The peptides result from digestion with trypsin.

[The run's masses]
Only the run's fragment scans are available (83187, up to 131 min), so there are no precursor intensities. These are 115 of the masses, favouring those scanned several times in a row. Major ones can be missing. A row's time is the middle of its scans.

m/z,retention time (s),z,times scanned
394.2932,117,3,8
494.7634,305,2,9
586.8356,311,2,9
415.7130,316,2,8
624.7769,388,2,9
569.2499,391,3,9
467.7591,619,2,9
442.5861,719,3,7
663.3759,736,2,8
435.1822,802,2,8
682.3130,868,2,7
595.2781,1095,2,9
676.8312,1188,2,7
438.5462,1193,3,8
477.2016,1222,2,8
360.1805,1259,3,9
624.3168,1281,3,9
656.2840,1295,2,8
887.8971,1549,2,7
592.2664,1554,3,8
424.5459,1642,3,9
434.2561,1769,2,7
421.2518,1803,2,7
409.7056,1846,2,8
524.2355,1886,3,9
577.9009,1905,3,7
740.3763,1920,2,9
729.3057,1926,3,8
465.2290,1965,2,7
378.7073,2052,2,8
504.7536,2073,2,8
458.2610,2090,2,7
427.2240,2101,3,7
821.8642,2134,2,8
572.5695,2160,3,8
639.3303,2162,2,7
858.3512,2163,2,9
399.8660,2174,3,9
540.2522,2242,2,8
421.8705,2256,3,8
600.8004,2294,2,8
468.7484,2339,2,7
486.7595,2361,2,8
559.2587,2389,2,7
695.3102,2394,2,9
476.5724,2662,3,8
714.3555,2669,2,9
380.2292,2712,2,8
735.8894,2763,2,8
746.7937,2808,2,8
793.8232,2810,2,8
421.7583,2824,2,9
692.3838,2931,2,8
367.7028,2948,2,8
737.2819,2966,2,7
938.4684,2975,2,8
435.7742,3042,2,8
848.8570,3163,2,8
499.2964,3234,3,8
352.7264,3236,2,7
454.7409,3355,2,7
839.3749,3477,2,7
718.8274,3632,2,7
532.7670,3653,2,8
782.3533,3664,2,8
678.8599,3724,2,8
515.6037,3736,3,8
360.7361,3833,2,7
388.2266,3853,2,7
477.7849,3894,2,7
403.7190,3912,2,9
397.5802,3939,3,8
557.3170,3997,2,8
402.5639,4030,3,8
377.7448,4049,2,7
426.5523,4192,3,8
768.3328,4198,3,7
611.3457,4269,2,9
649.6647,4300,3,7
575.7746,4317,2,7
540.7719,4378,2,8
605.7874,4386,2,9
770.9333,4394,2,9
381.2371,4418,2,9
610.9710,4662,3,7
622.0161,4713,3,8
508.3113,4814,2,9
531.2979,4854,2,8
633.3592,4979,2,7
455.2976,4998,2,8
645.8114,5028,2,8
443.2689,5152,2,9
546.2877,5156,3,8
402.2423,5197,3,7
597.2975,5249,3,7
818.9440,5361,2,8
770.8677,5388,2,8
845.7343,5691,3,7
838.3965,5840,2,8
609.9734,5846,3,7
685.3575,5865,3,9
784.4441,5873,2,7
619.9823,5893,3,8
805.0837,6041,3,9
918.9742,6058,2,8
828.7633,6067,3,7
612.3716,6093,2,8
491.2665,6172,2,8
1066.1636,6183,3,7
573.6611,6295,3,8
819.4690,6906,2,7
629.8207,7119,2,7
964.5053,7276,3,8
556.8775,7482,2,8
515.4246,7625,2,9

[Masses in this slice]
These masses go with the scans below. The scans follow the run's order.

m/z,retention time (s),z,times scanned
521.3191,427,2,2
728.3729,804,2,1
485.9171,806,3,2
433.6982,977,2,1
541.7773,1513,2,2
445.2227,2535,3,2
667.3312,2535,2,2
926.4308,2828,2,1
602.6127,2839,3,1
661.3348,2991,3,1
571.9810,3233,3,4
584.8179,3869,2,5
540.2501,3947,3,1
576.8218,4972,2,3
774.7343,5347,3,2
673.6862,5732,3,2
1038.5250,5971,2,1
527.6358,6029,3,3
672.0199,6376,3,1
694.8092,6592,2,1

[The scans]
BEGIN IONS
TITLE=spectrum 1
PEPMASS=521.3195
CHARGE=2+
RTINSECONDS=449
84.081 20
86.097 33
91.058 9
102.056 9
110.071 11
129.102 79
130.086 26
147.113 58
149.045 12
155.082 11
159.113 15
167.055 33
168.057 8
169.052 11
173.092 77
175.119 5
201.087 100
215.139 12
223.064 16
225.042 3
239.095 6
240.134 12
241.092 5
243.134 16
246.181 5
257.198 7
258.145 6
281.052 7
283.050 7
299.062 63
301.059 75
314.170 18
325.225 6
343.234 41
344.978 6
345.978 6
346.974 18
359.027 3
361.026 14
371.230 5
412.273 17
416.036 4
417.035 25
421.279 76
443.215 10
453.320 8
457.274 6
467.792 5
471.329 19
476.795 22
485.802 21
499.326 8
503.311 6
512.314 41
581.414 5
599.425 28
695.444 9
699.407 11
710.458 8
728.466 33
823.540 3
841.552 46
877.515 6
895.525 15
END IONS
Peak identities:
* 84.081 = immonium K-NH3
* 86.097 = immonium L/I
* 102.056 = immonium E
* 129.102 = y1-H2O
* 130.086 = y1-NH3
* 147.113 = y1
* 173.092 = a2
* 201.087 = b2
* 215.139 = int. EL-CO
* 240.134 = int. EK-H2O
* 243.134 = int. EL
* 246.181 = y2
* 257.198 = int. KK
* 258.145 = int. EK
* 314.170 = b3
* 325.225 = y3-H2O
* 343.234 = y3
* 371.230 = int. LEK
* 412.273 = y7-H2O++
* 421.279 = y7++
* 443.215 = b4
* 453.320 = y4-H2O
* 471.329 = y4
* 476.795 = y8-H2O++
* 485.802 = y8++
* 499.326 = int. LEKK
* 512.314 = prec-H2O++
* 599.425 = y5
* 699.407 = b6
* 710.458 = y6-H2O
* 728.466 = y6
* 823.540 = y7-H2O
* 841.552 = y7
* 877.515 = b8-H2O
* 895.525 = b8
Leading candidate: AELEKKPVK
Certainty: low, 50%
Close rivals: AEIEKKPVK [low, 50%]
Leucine and isoleucine cannot be told apart here.

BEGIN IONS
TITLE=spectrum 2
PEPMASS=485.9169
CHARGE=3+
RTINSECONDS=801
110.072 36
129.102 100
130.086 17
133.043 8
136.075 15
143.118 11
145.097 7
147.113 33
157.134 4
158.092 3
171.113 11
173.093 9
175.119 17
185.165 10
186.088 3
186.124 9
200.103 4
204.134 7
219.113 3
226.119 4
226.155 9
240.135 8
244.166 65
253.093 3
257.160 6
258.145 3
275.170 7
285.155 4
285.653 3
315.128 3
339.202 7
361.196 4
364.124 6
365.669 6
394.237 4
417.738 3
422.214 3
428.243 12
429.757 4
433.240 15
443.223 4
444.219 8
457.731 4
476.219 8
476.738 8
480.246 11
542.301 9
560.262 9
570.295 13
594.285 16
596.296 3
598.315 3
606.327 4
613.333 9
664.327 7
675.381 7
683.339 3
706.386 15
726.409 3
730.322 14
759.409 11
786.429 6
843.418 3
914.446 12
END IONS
Peak identities:
* 110.072 = immonium H
* 129.102 = y1-H2O
* 130.086 = y1-NH3
* 133.043 = immonium C(cam)
* 147.113 = y1
* 186.124 = y2-H2O
* 204.134 = y2
* 240.135 = b2-H2O
* 258.145 = b2
* 285.155 = int. NAV
* 285.653 = y6++
* 315.128 = int. ENA
* 365.669 = y7++
* 422.214 = y8++
* 433.240 = y5
* 443.223 = b4
* 457.731 = y9++
* 480.246 = prec-NH3+++
* 542.301 = b5
* 570.295 = y6
* 596.296 = b6-NH3
* 613.333 = b6
* 664.327 = y13++
* 726.409 = b7
* 730.322 = y7
* 843.418 = y8
* 914.446 = y9
Leading candidate: KENAVAIC[Carbamidomethyl]HGATGK
Certainty: very high, 98%

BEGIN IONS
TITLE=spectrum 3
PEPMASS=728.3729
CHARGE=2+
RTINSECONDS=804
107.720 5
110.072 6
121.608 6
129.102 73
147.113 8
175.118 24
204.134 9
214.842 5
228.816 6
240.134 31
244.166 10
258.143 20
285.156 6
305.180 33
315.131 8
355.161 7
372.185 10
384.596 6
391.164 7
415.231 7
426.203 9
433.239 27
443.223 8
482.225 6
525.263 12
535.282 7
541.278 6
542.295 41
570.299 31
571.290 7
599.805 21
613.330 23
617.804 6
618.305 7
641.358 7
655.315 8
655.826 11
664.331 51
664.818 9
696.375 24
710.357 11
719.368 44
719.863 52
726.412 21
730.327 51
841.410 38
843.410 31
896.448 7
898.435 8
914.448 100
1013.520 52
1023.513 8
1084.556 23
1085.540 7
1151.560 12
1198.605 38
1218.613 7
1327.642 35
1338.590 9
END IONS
The same neutral mass as scan 2, in a different charge state and at about the same time. The peaks in common include that scan's y1, y2, y5, y6, y7, y8, y9 and y13++.
Peak identities:
* 110.072 = immonium H
* 129.102 = y1-H2O
* 147.113 = y1
* 204.134 = y2
* 240.134 = b2-H2O
* 258.143 = b2
* 285.156 = int. NAV
* 305.180 = y3
* 315.131 = int. ENA
* 355.161 = b3-NH3
* 372.185 = b3
* 415.231 = y5-H2O
* 426.203 = b4-NH3
* 433.239 = y5
* 443.223 = b4
* 525.263 = b5-NH3
* 542.295 = b5
* 570.299 = y6
* 599.805 = y12++
* 613.330 = b6
* 617.804 = b12-H2O++
* 618.305 = b12-NH3++
* 655.315 = b13++
* 664.331 = y13++
* 719.368 = prec-H2O++
* 719.863 = prec-NH3++
* 726.412 = b7
* 730.327 = y7
* 843.410 = y8
* 896.448 = y9-H2O
* 914.448 = y9
* 1013.520 = y10
* 1023.513 = b9
* 1084.556 = y11
* 1151.560 = b11
* 1198.605 = y12
* 1327.642 = y13
Leading candidate: KENAVAIC[Carbamidomethyl]HGATGK
Certainty: very high, 99%

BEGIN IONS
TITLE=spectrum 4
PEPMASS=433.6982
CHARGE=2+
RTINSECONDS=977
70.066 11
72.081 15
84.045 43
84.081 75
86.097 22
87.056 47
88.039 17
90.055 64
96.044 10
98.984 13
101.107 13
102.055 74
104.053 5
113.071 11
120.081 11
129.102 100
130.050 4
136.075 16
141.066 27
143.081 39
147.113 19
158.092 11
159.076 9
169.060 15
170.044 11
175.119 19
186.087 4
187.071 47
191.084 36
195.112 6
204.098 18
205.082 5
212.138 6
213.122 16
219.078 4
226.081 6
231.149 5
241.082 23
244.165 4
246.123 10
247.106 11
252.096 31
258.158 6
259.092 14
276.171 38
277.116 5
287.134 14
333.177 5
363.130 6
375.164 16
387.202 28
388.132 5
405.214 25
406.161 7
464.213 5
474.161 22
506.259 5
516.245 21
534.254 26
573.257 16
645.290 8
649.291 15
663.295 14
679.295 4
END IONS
Peak identities:
* 84.045 = immonium E-H2O
* 84.081 = immonium K-NH3
* 87.056 = immonium N
* 90.055 = y1
* 101.107 = a1
* 102.055 = immonium E
* 120.081 = immonium F
* 186.087 = y2-H2O
* 187.071 = y2-NH3
* 204.098 = y2
* 258.158 = b2-H2O
* 276.171 = b2
* 387.202 = b3-H2O
* 405.214 = b3
* 406.161 = int. FEE
* 506.259 = a4
* 516.245 = b4-H2O
* 534.254 = b4
* 645.290 = b5-H2O
* 663.295 = b5
Leading candidate: KFEEENA
Certainty: moderate, 75%
Close rivals: something unlisted [very low, 25%]

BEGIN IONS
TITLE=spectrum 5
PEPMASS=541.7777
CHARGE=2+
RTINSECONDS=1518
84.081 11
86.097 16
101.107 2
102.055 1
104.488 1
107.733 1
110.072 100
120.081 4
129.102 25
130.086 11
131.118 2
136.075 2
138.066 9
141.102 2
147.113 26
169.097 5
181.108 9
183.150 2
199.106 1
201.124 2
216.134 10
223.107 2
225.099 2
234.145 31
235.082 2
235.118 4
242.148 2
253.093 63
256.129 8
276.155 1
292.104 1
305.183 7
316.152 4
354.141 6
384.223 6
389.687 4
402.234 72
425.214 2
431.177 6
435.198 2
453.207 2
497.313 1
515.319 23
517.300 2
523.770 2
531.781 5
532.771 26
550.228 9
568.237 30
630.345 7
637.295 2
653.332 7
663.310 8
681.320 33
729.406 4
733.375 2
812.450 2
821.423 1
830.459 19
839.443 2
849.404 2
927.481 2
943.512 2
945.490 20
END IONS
Peak identities:
* 84.081 = immonium K-NH3
* 86.097 = immonium L/I
* 101.107 = immonium K
* 110.072 = immonium H
* 129.102 = y1-H2O
* 130.086 = y1-NH3
* 141.102 = int. PA-CO
* 147.113 = y1
* 169.097 = int. PA
* 201.124 = int. TV
* 216.134 = y2-H2O
* 225.099 = a2
* 234.145 = y2
* 235.082 = b2-H2O
* 253.093 = b2
* 256.129 = int. PAS
* 305.183 = y3
* 316.152 = int. DTV
* 354.141 = b3
* 384.223 = y4-H2O
* 389.687 = b7++
* 402.234 = y4
* 425.214 = a4
* 431.177 = int. DTVD
* 435.198 = b4-H2O
* 453.207 = b4
* 497.313 = y5-H2O
* 515.319 = y5
* 532.771 = prec-H2O++
* 550.228 = b5-H2O
* 568.237 = b5
* 630.345 = y6
* 663.310 = b6-H2O
* 681.320 = b6
* 729.406 = y7
* 812.450 = y8-H2O
* 830.459 = y8
* 849.404 = b8
* 927.481 = y9-H2O
* 945.490 = y9
Leading candidate: HDTVDIPASK
Certainty: very high, 99%

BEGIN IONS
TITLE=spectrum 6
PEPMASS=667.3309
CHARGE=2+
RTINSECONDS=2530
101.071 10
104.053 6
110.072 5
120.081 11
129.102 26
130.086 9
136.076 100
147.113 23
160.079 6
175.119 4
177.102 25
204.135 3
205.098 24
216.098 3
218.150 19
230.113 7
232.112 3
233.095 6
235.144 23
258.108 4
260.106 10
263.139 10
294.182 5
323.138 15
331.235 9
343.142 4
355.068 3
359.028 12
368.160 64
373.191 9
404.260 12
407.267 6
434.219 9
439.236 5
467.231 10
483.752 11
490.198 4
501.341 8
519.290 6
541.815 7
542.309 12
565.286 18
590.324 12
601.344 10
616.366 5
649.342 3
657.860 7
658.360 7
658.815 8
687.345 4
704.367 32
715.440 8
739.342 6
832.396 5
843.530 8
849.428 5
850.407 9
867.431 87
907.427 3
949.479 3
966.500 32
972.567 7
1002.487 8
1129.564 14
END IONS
Peak identities:
* 120.081 = immonium F
* 129.102 = y1-H2O
* 130.086 = y1-NH3
* 136.076 = immonium Y
* 147.113 = y1
* 177.102 = a2
* 205.098 = b2
* 235.144 = int. YV-CO
* 263.139 = int. YV
* 368.160 = b3
* 404.260 = y3
* 434.219 = y7++
* 439.236 = a4
* 467.231 = b4
* 483.752 = y8++
* 519.290 = y4
* 565.286 = y9++
* 590.324 = y5
* 658.815 = prec-NH3++
* 687.345 = y6-NH3
* 704.367 = y6
* 849.428 = y7-H2O
* 850.407 = y7-NH3
* 867.431 = y7
* 949.479 = y8-NH3
* 966.500 = y8
* 1129.564 = y9
Leading candidate: GFYVYNADRTK
Certainty: very high, 99%

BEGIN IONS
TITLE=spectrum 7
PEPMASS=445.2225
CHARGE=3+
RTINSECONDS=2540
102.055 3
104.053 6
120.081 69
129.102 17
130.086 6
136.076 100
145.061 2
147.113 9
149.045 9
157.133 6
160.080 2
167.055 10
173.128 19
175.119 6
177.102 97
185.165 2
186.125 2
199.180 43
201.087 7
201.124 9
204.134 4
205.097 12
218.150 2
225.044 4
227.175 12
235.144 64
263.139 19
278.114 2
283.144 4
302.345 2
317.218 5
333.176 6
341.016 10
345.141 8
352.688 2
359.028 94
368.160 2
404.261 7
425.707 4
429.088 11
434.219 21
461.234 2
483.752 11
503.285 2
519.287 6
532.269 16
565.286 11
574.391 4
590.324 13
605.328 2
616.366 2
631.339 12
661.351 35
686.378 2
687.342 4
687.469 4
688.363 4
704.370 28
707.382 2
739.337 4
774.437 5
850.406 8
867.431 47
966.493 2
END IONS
The same neutral mass as scan 6, at another charge and at about the same time. Recurring here: scan 6's y4, y5, y6, y7, y7++, y8, y8++ and y9++.
Peak identities:
* 120.081 = immonium F
* 129.102 = y1-H2O
* 130.086 = y1-NH3
* 136.076 = immonium Y
* 147.113 = y1
* 177.102 = a2
* 205.097 = b2
* 235.144 = int. YV-CO
* 263.139 = int. YV
* 278.114 = int. YN
* 352.688 = y6++
* 368.160 = b3
* 404.261 = y3
* 425.707 = y7-NH3++
* 434.219 = y7++
* 483.752 = y8++
* 519.287 = y4
* 565.286 = y9++
* 590.324 = y5
* 687.342 = y6-NH3
* 704.370 = y6
* 850.406 = y7-NH3
* 867.431 = y7
* 966.493 = y8
Leading candidate: GFYVYNADRTK
Certainty: very high, 99%

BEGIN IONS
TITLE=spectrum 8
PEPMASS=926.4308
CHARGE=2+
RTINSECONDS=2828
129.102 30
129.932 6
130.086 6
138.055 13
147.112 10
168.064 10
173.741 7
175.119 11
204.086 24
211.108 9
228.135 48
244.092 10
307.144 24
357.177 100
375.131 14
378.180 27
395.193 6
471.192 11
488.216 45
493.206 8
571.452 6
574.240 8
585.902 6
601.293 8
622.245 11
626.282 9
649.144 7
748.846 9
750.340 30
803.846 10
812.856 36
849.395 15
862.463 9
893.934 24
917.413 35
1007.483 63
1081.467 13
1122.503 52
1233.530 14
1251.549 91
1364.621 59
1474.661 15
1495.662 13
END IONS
Peak identities:
* 129.102 = y1-H2O
* 130.086 = y1-NH3
* 147.112 = y1
* 211.108 = b2-NH3
* 228.135 = b2
* 244.092 = int. NE
* 307.144 = y2
* 357.177 = b3
* 375.131 = int. NEM
* 378.180 = y3
* 471.192 = b4-NH3
* 488.216 = b4
* 493.206 = y4
* 601.293 = b5
* 622.245 = y5
* 626.282 = y11++
* 750.340 = y6
* 803.846 = y14-H2O++
* 812.856 = y14++
* 917.413 = prec-H2O++
* 1007.483 = y9
* 1122.503 = y10
* 1233.530 = y11-H2O
* 1251.549 = y11
* 1364.621 = y12
* 1474.661 = b13
* 1495.662 = y13
Leading candidate: LNEMIEDGTVKEDAC[Carbamidomethyl]K
Certainty: very high, 99%

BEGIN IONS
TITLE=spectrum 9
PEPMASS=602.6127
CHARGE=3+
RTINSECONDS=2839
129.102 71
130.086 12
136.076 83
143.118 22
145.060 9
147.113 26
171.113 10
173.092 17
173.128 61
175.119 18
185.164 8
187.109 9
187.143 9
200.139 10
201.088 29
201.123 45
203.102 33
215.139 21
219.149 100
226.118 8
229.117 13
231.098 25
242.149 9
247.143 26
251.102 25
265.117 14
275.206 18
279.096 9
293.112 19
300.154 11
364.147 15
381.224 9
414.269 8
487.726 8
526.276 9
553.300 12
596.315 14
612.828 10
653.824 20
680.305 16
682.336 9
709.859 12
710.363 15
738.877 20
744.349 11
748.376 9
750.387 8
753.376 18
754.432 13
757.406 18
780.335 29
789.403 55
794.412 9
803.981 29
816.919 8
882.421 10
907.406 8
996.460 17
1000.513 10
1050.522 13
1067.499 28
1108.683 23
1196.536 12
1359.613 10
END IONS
Peak identities:
* 129.102 = y1-H2O
* 130.086 = y1-NH3
* 136.076 = immonium Y
* 147.113 = y1
* 187.109 = y3-NH3++
* 219.149 = a2
* 247.143 = b2
* 275.206 = y2
* 300.154 = int. VAE
* 364.147 = int. AEY
* 553.300 = y4
* 680.305 = y11++
* 682.336 = y5
* 753.376 = y6
* 780.335 = y13++
* 882.421 = y7
* 996.460 = y8
* 1067.499 = y9
* 1196.536 = y10
* 1359.613 = y11
Leading candidate: FVAEYEANEAEYDKK
Certainty: very high, 99%

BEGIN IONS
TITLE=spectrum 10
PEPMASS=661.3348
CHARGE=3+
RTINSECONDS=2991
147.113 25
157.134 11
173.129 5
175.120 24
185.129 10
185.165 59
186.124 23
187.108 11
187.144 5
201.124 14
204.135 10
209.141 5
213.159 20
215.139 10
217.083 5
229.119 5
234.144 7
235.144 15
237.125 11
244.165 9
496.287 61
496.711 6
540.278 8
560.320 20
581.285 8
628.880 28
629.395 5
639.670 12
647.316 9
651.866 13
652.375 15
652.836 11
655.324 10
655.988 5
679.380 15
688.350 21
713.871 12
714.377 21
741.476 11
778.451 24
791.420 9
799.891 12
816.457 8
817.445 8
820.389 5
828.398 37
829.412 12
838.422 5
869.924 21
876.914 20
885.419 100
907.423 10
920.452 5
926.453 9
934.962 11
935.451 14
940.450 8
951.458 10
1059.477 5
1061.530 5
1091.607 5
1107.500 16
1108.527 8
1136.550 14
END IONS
Peak identities:
* 175.120 = y1
* 185.165 = a2
* 201.124 = int. VE-CO
* 213.159 = b2
* 229.119 = int. VE
* 496.287 = y8++
* 560.320 = y9++
* 655.324 = prec-H2O+++
* 679.380 = y5
* 713.871 = y11++
* 714.377 = y11++ 13C
* 778.451 = y6
* 799.891 = y13++
* 828.398 = y14++
* 876.914 = y15-NH3++
* 885.419 = y15++
* 926.453 = y16-NH3++
* 934.962 = y16++
Leading candidate: LVNGGDRC[Trioxidation]QGRVEVLYR
Certainty: high, 85%
Close rivals: something unlisted [very low, 15%]

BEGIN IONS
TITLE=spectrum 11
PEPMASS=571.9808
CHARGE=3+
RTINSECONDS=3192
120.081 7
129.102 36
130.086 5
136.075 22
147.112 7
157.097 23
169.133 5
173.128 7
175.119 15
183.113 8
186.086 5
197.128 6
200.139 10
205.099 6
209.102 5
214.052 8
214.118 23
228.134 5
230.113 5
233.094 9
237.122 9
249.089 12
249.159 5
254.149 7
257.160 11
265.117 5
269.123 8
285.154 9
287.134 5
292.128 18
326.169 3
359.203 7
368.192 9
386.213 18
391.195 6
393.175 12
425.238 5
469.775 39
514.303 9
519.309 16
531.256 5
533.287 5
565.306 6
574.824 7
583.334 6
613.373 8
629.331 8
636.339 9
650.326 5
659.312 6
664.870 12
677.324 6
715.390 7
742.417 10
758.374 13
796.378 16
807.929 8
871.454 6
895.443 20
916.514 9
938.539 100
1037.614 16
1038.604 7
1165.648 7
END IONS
Peak identities:
* 129.102 = a2
* 136.075 = immonium Y
* 157.097 = b2
* 169.133 = int. VP-CO
* 175.119 = y1
* 186.086 = int. GGA
* 197.128 = int. VP
* 200.139 = int. QV-CO
* 214.118 = b3
* 228.134 = int. QV
* 230.113 = int. GAT
* 237.122 = int. TY-CO
* 257.160 = a4
* 265.117 = int. TY
* 285.154 = b4
* 287.134 = int. GGAT
* 292.128 = int. YQ
* 326.169 = int. PVE
* 368.192 = b5-H2O
* 386.213 = y3
* 391.195 = int. YQV
* 393.175 = int. TYQ
* 425.238 = int. VPVE
* 469.775 = y8++
* 514.303 = y4
* 519.309 = y9++
* 531.256 = b6-H2O
* 574.824 = y10-NH3++
* 583.334 = y10++
* 613.373 = y5
* 659.312 = b7-H2O
* 664.870 = b13++
* 677.324 = b7
* 715.390 = y12++
* 742.417 = y6
* 758.374 = b8-H2O
* 807.929 = y15++
* 938.539 = y8
* 1037.614 = y9
* 1165.648 = y10
Leading candidate: VGGATYQVPVEVKPNR
Certainty: very high, 99%

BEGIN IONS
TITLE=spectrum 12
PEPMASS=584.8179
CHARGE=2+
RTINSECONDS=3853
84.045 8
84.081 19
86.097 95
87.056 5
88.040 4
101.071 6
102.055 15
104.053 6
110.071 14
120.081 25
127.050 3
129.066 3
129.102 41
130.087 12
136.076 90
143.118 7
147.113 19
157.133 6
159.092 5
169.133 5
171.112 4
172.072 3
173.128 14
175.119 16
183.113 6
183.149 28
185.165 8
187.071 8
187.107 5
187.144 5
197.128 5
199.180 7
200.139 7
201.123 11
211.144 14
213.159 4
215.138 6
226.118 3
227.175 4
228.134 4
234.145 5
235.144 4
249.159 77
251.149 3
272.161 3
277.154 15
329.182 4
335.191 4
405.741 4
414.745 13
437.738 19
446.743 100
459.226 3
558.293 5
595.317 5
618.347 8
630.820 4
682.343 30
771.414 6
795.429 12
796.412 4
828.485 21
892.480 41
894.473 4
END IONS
Peak identities:
* 84.081 = immonium K-NH3
* 86.097 = immonium L/I
* 104.053 = immonium M
* 129.102 = y1-H2O
* 130.087 = y1-NH3
* 136.076 = immonium Y
* 147.113 = y1
* 173.128 = int. VT-CO
* 183.113 = int. VT-H2O
* 183.149 = int. PL-CO
* 187.144 = int. LT-CO
* 197.128 = int. LT-H2O
* 201.123 = int. VT
* 211.144 = int. PL
* 215.138 = int. LT
* 234.145 = y2
* 249.159 = a2
* 277.154 = b2
* 335.191 = y3
* 414.745 = y8-CH4SO++
* 437.738 = y8-H2O++
* 446.743 = y8++
* 459.226 = int. PLTM[Oxidation]
* 558.293 = int. PLTM[Oxidation]V
* 618.347 = y6-CH4SO
* 682.343 = y6
* 795.429 = y7
* 828.485 = y8-CH4SO
* 892.480 = y8
Leading candidate: LYPLTM[Oxidation]VTSK
Certainty: very high, 99%

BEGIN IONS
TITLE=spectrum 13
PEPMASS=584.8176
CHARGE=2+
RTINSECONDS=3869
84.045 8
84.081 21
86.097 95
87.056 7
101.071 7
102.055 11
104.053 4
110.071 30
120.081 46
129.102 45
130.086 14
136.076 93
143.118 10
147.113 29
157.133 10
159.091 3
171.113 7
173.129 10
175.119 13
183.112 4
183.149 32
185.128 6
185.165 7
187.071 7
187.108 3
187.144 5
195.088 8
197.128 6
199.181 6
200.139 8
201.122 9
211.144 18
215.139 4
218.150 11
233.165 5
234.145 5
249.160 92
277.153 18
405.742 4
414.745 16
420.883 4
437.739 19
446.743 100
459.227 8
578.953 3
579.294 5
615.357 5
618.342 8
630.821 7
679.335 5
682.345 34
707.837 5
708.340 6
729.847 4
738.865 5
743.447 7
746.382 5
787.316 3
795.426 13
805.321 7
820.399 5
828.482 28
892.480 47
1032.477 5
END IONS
Same precursor as scan 12 and at about the same time. Recurring here: scan 12's b2, y1, y2, y6, y7, y8 and y8++.
Peak identities:
* 84.081 = immonium K-NH3
* 86.097 = immonium L/I
* 104.053 = immonium M
* 129.102 = y1-H2O
* 130.086 = y1-NH3
* 136.076 = immonium Y
* 147.113 = y1
* 173.129 = int. VT-CO
* 183.112 = int. VT-H2O
* 183.149 = int. PL-CO
* 187.144 = int. LT-CO
* 197.128 = int. LT-H2O
* 201.122 = int. VT
* 211.144 = int. PL
* 215.139 = int. LT
* 234.145 = y2
* 249.160 = a2
* 277.153 = b2
* 414.745 = y8-CH4SO++
* 437.739 = y8-H2O++
* 446.743 = y8++
* 459.227 = int. PLTM[Oxidation]
* 618.342 = y6-CH4SO
* 682.345 = y6
* 795.426 = y7
* 828.482 = y8-CH4SO
* 892.480 = y8
Leading candidate: LYPLTM[Oxidation]VTSK
Certainty: very high, 99%

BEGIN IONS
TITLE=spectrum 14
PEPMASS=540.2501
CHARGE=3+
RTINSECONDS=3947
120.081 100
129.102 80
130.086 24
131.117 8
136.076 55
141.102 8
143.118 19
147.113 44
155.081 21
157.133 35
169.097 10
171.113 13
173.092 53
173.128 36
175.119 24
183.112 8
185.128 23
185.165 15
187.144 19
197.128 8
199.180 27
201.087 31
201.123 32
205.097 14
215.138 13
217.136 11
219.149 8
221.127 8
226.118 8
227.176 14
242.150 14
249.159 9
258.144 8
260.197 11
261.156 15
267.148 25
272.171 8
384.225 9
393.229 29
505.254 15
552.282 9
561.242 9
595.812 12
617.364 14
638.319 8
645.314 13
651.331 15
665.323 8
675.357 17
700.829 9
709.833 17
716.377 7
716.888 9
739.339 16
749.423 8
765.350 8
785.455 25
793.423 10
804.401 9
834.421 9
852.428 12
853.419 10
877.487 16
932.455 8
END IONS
Peak identities:
* 120.081 = immonium F
* 129.102 = y1-H2O
* 130.086 = y1-NH3
* 136.076 = immonium Y
* 147.113 = y1
* 173.092 = a2
* 201.087 = b2
* 261.156 = y2
* 552.282 = y8++
* 645.314 = y10++
* 665.323 = y5
* 700.829 = y11-H2O++
* 709.833 = y11++
* 765.350 = y12-H2O++
* 793.423 = y6
Leading candidate: AEEADFYKQFENK
Certainty: very high, 99%

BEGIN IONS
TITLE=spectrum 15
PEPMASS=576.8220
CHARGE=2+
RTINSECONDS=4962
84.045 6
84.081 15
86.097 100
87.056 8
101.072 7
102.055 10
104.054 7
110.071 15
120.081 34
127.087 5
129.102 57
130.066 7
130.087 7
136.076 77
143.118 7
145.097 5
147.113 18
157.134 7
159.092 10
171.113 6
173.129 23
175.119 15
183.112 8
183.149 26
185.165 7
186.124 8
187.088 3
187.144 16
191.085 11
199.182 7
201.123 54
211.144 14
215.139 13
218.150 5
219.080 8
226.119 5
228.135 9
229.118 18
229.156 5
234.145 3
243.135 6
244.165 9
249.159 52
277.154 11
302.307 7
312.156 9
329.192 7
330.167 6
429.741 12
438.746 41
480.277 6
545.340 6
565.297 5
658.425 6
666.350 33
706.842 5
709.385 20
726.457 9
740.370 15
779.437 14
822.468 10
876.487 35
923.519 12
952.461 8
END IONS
Against scan 13, this peptide measures about 15.99 Da lighter. The peaks in common include scan 13's b2, y1 and y2. Shifted by that mass, divided by the ion's charge: that scan's y6 to 666.350, y7 to 779.437, y8 to 876.487, y8++ to 438.746.
Peak identities:
* 84.081 = immonium K-NH3
* 86.097 = immonium L/I
* 104.054 = immonium M
* 129.102 = y1-H2O
* 130.087 = y1-NH3
* 136.076 = immonium Y
* 147.113 = y1
* 173.129 = int. VT-CO
* 183.112 = int. VT-H2O
* 183.149 = int. PL-CO
* 187.144 = int. LT-CO
* 201.123 = int. VT
* 211.144 = int. PL
* 215.139 = int. LT
* 234.145 = y2
* 249.159 = a2
* 277.154 = b2
* 429.741 = y8-H2O++
* 438.746 = y8++
* 565.297 = y5
* 666.350 = y6
* 779.437 = y7
* 876.487 = y8
Leading candidate: LYPLTMVTSK
Certainty: very high, 99%

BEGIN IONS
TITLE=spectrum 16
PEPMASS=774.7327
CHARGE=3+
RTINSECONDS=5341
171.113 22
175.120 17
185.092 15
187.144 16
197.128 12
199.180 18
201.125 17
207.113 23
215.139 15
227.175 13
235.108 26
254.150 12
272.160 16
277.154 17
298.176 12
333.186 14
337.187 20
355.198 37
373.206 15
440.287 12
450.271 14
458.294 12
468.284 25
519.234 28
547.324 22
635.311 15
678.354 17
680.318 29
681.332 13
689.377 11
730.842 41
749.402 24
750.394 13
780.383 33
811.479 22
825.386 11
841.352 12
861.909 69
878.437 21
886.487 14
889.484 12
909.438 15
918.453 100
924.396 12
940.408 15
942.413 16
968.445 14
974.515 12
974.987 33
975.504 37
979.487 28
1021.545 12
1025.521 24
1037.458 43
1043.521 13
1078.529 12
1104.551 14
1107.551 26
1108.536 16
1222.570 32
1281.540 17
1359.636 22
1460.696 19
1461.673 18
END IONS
Peak identities: none made
Leading candidate: no reliable match

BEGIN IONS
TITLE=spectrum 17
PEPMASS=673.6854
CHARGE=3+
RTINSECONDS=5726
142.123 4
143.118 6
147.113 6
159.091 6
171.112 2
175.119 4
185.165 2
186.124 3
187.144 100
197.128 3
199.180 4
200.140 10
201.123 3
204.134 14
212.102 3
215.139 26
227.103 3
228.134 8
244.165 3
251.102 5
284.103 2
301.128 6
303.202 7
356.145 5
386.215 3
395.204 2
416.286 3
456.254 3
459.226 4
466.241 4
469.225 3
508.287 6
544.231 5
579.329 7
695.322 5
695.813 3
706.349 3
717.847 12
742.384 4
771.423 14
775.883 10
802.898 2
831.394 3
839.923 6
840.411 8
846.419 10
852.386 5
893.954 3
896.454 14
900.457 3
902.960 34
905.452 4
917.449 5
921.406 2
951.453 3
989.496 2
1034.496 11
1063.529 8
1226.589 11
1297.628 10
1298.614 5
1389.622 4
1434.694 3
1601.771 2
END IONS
Peak identities: none made
Leading candidate: none found

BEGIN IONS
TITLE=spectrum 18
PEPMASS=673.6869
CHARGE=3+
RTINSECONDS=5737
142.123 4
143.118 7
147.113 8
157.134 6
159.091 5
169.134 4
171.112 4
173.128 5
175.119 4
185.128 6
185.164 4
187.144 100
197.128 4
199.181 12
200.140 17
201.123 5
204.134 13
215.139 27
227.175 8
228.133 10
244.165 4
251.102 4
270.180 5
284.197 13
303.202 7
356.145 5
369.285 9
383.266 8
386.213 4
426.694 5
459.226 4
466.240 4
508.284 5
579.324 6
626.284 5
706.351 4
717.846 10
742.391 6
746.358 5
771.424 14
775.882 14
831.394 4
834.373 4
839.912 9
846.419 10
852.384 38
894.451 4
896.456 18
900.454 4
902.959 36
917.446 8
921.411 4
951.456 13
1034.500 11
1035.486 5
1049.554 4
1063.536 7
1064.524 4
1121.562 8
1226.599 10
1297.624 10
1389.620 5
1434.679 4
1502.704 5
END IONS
Peak identities: none made
Leading candidate: unidentified

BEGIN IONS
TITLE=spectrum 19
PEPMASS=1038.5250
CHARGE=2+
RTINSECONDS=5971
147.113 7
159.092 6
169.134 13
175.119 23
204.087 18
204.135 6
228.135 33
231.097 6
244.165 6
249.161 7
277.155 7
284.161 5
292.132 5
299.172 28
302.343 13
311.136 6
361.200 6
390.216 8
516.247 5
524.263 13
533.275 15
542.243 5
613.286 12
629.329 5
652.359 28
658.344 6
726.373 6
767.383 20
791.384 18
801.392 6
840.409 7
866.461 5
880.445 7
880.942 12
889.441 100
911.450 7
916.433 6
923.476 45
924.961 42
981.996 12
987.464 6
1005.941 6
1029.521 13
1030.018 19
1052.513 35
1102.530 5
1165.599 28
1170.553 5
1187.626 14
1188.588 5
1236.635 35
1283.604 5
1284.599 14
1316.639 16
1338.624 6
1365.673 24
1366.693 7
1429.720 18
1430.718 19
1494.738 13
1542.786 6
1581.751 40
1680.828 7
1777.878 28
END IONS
Peak identities:
* 159.092 = immonium W
* 175.119 = y1
* 228.135 = b2
* 284.161 = int. PVS
* 299.172 = b3
* 361.200 = y2
* 524.263 = y3
* 542.243 = int. PVSEE
* 613.286 = int. PVSEEA
* 652.359 = y4
* 767.383 = y5
* 791.384 = y13++
* 840.409 = b8
* 866.461 = y6
* 880.445 = y15-H2O++
* 880.942 = y15-NH3++
* 889.441 = y15++
* 911.450 = b9
* 923.476 = y7
* 924.961 = y16++
* 981.996 = y17++
* 1029.521 = prec-H2O++
* 1030.018 = prec-NH3++
* 1052.513 = y8
* 1165.599 = y9
* 1236.635 = y10
* 1365.673 = y11
* 1494.738 = y12
* 1581.751 = y13
* 1680.828 = y14
* 1777.878 = y15
Leading candidate: LNAPVSEEALEGVDKYWR
Certainty: very high, 99%

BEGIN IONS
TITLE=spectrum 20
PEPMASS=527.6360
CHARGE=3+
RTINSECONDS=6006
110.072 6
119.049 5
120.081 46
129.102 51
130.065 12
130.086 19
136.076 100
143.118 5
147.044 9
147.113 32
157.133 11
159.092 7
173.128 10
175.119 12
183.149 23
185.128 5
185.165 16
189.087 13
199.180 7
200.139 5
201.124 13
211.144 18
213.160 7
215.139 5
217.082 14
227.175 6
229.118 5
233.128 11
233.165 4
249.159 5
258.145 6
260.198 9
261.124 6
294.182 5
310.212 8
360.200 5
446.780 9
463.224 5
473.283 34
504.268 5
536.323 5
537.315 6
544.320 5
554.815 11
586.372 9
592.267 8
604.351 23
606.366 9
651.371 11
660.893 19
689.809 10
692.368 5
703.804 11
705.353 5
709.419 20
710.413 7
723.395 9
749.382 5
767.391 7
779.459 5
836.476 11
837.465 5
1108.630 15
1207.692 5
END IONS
Peak identities:
* 129.102 = y1-H2O
* 130.086 = y1-NH3
* 136.076 = immonium Y
* 147.113 = y1
* 183.149 = int. PL-CO
* 185.165 = int. LV-CO
* 189.087 = int. SE-CO
* 201.124 = int. DI-CO
* 211.144 = int. PL
* 213.160 = int. LV
* 217.082 = int. SE
* 229.118 = int. DI
* 233.128 = a2
* 260.198 = y2
* 261.124 = b2
* 310.212 = int. PLV
* 446.780 = y7++
* 473.283 = b4
* 554.815 = y9++
* 604.351 = y10++
* 651.371 = y5
* 660.893 = y11++
* 709.419 = y12++
* 779.459 = y6
* 1108.630 = y9
* 1207.692 = y10
Leading candidate: YPLVSELKDIYLK
Certainty: very high, 99%

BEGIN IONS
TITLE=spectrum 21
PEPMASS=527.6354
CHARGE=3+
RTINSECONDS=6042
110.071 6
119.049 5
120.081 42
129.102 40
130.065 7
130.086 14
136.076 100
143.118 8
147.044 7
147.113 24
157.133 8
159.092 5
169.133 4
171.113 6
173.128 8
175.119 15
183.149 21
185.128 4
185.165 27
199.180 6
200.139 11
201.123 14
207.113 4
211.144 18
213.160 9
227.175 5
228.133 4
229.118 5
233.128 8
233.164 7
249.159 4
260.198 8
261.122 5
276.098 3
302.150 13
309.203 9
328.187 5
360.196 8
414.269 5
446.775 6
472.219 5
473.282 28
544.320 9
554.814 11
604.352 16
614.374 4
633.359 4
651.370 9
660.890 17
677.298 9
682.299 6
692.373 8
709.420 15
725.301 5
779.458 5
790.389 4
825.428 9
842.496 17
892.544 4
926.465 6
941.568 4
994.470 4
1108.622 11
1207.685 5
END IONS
The same precursor as scan 20. The peaks in common include that scan's y6, y7++, y9, y9++, y10, y10++, y11++ and y12++.
Peak identities:
* 129.102 = y1-H2O
* 130.086 = y1-NH3
* 136.076 = immonium Y
* 147.113 = y1
* 183.149 = int. PL-CO
* 185.165 = int. LV-CO
* 201.123 = int. DI-CO
* 211.144 = int. PL
* 213.160 = int. LV
* 229.118 = int. DI
* 233.128 = a2
* 260.198 = y2
* 261.122 = b2
* 446.775 = y7++
* 473.282 = b4
* 554.814 = y9++
* 604.352 = y10++
* 633.359 = y5-H2O
* 651.370 = y5
* 660.890 = y11++
* 709.420 = y12++
* 779.458 = y6
* 892.544 = y7
* 1108.622 = y9
* 1207.685 = y10
Leading candidate: YPLVSELKDIYLK
Certainty: very high, 99%

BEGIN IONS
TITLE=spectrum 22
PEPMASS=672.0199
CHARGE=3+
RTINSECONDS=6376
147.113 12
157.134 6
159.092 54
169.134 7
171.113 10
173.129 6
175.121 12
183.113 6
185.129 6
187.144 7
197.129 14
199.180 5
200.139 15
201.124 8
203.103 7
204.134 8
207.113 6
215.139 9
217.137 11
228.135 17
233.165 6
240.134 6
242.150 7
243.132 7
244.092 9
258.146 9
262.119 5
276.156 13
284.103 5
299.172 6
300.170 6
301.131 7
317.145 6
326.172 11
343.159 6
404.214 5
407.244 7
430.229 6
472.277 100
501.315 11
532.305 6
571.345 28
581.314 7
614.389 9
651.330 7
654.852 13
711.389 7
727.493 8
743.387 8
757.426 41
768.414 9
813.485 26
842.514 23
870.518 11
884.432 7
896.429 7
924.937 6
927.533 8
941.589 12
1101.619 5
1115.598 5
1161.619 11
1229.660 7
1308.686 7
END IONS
Peak identities:
* 147.113 = y1
* 157.134 = int. LA-CO
* 159.092 = immonium W
* 169.134 = int. VP-CO
* 185.129 = int. LA
* 197.129 = int. VP
* 200.139 = int. NL-CO
* 203.103 = b2
* 215.139 = int. LE-CO
* 228.135 = int. NL
* 242.150 = int. QL
* 243.132 = int. LE
* 244.092 = int. DQ
* 258.146 = y2-H2O
* 276.156 = y2
* 299.172 = int. NLA
* 300.170 = int. LW
* 317.145 = b3
* 326.172 = int. PVE
* 430.229 = b4
* 472.277 = y4
* 571.345 = y5
* 743.387 = b7
* 757.426 = y6
* 884.432 = b9-NH3
Leading candidate: TTNLALEASDQLWVPVEK
Certainty: very high, 99%

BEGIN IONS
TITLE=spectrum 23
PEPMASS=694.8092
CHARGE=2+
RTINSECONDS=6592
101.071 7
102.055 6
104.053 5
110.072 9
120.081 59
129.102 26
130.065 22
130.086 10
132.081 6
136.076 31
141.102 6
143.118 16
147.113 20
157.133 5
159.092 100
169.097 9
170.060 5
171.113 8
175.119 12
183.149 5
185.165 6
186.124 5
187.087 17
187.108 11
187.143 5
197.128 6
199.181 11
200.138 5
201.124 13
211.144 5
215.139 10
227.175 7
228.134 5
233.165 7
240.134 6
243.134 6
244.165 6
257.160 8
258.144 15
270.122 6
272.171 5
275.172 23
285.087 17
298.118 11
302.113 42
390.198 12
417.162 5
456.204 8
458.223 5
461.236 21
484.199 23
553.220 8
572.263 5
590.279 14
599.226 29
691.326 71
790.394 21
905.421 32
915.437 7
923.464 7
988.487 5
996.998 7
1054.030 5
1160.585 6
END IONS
Peak identities:
* 101.071 = immonium Q
* 102.055 = immonium E
* 129.102 = y1-H2O
* 130.086 = y1-NH3
* 147.113 = y1
* 159.092 = immonium W
* 201.124 = int. VT
* 257.160 = y2-H2O
* 258.144 = y2-NH3
* 270.122 = a2
* 275.172 = y2
* 298.118 = b2
* 302.113 = int. WD
* 390.198 = y3
* 417.162 = int. TEAD
* 456.204 = a3
* 461.236 = y4
* 484.199 = b3
* 572.263 = y5-H2O
* 590.279 = y5
* 599.226 = b4
* 691.326 = y6
* 790.394 = y7
* 905.421 = y8
Leading candidate: [Gln->pyro-Glu]-QWWDVTEADQK
Certainty: very high, 99%

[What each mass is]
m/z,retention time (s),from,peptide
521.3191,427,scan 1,AELEKKPVK (I or L uncertain)
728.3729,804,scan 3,KENAVAIC[Carbamidomethyl]HGATGK
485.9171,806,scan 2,KENAVAIC[Carbamidomethyl]HGATGK
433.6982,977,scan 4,KFEEENA (uncertain)
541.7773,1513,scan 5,HDTVDIPASK
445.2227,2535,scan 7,GFYVYNADRTK
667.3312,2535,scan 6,GFYVYNADRTK
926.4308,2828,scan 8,LNEMIEDGTVKEDAC[Carbamidomethyl]K
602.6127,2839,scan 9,FVAEYEANEAEYDKK
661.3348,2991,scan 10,LVNGGDRC[Trioxidation]QGRVEVLYR
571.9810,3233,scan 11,VGGATYQVPVEVKPNR
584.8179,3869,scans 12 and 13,LYPLTM[Oxidation]VTSK
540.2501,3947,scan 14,AEEADFYKQFENK
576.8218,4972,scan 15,LYPLTMVTSK
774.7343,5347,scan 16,not assigned
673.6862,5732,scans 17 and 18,not assigned
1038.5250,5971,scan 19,LNAPVSEEALEGVDKYWR
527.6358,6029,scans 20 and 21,YPLVSELKDIYLK
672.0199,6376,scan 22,TTNLALEASDQLWVPVEK
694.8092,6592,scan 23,[Gln->pyro-Glu]-QWWDVTEADQK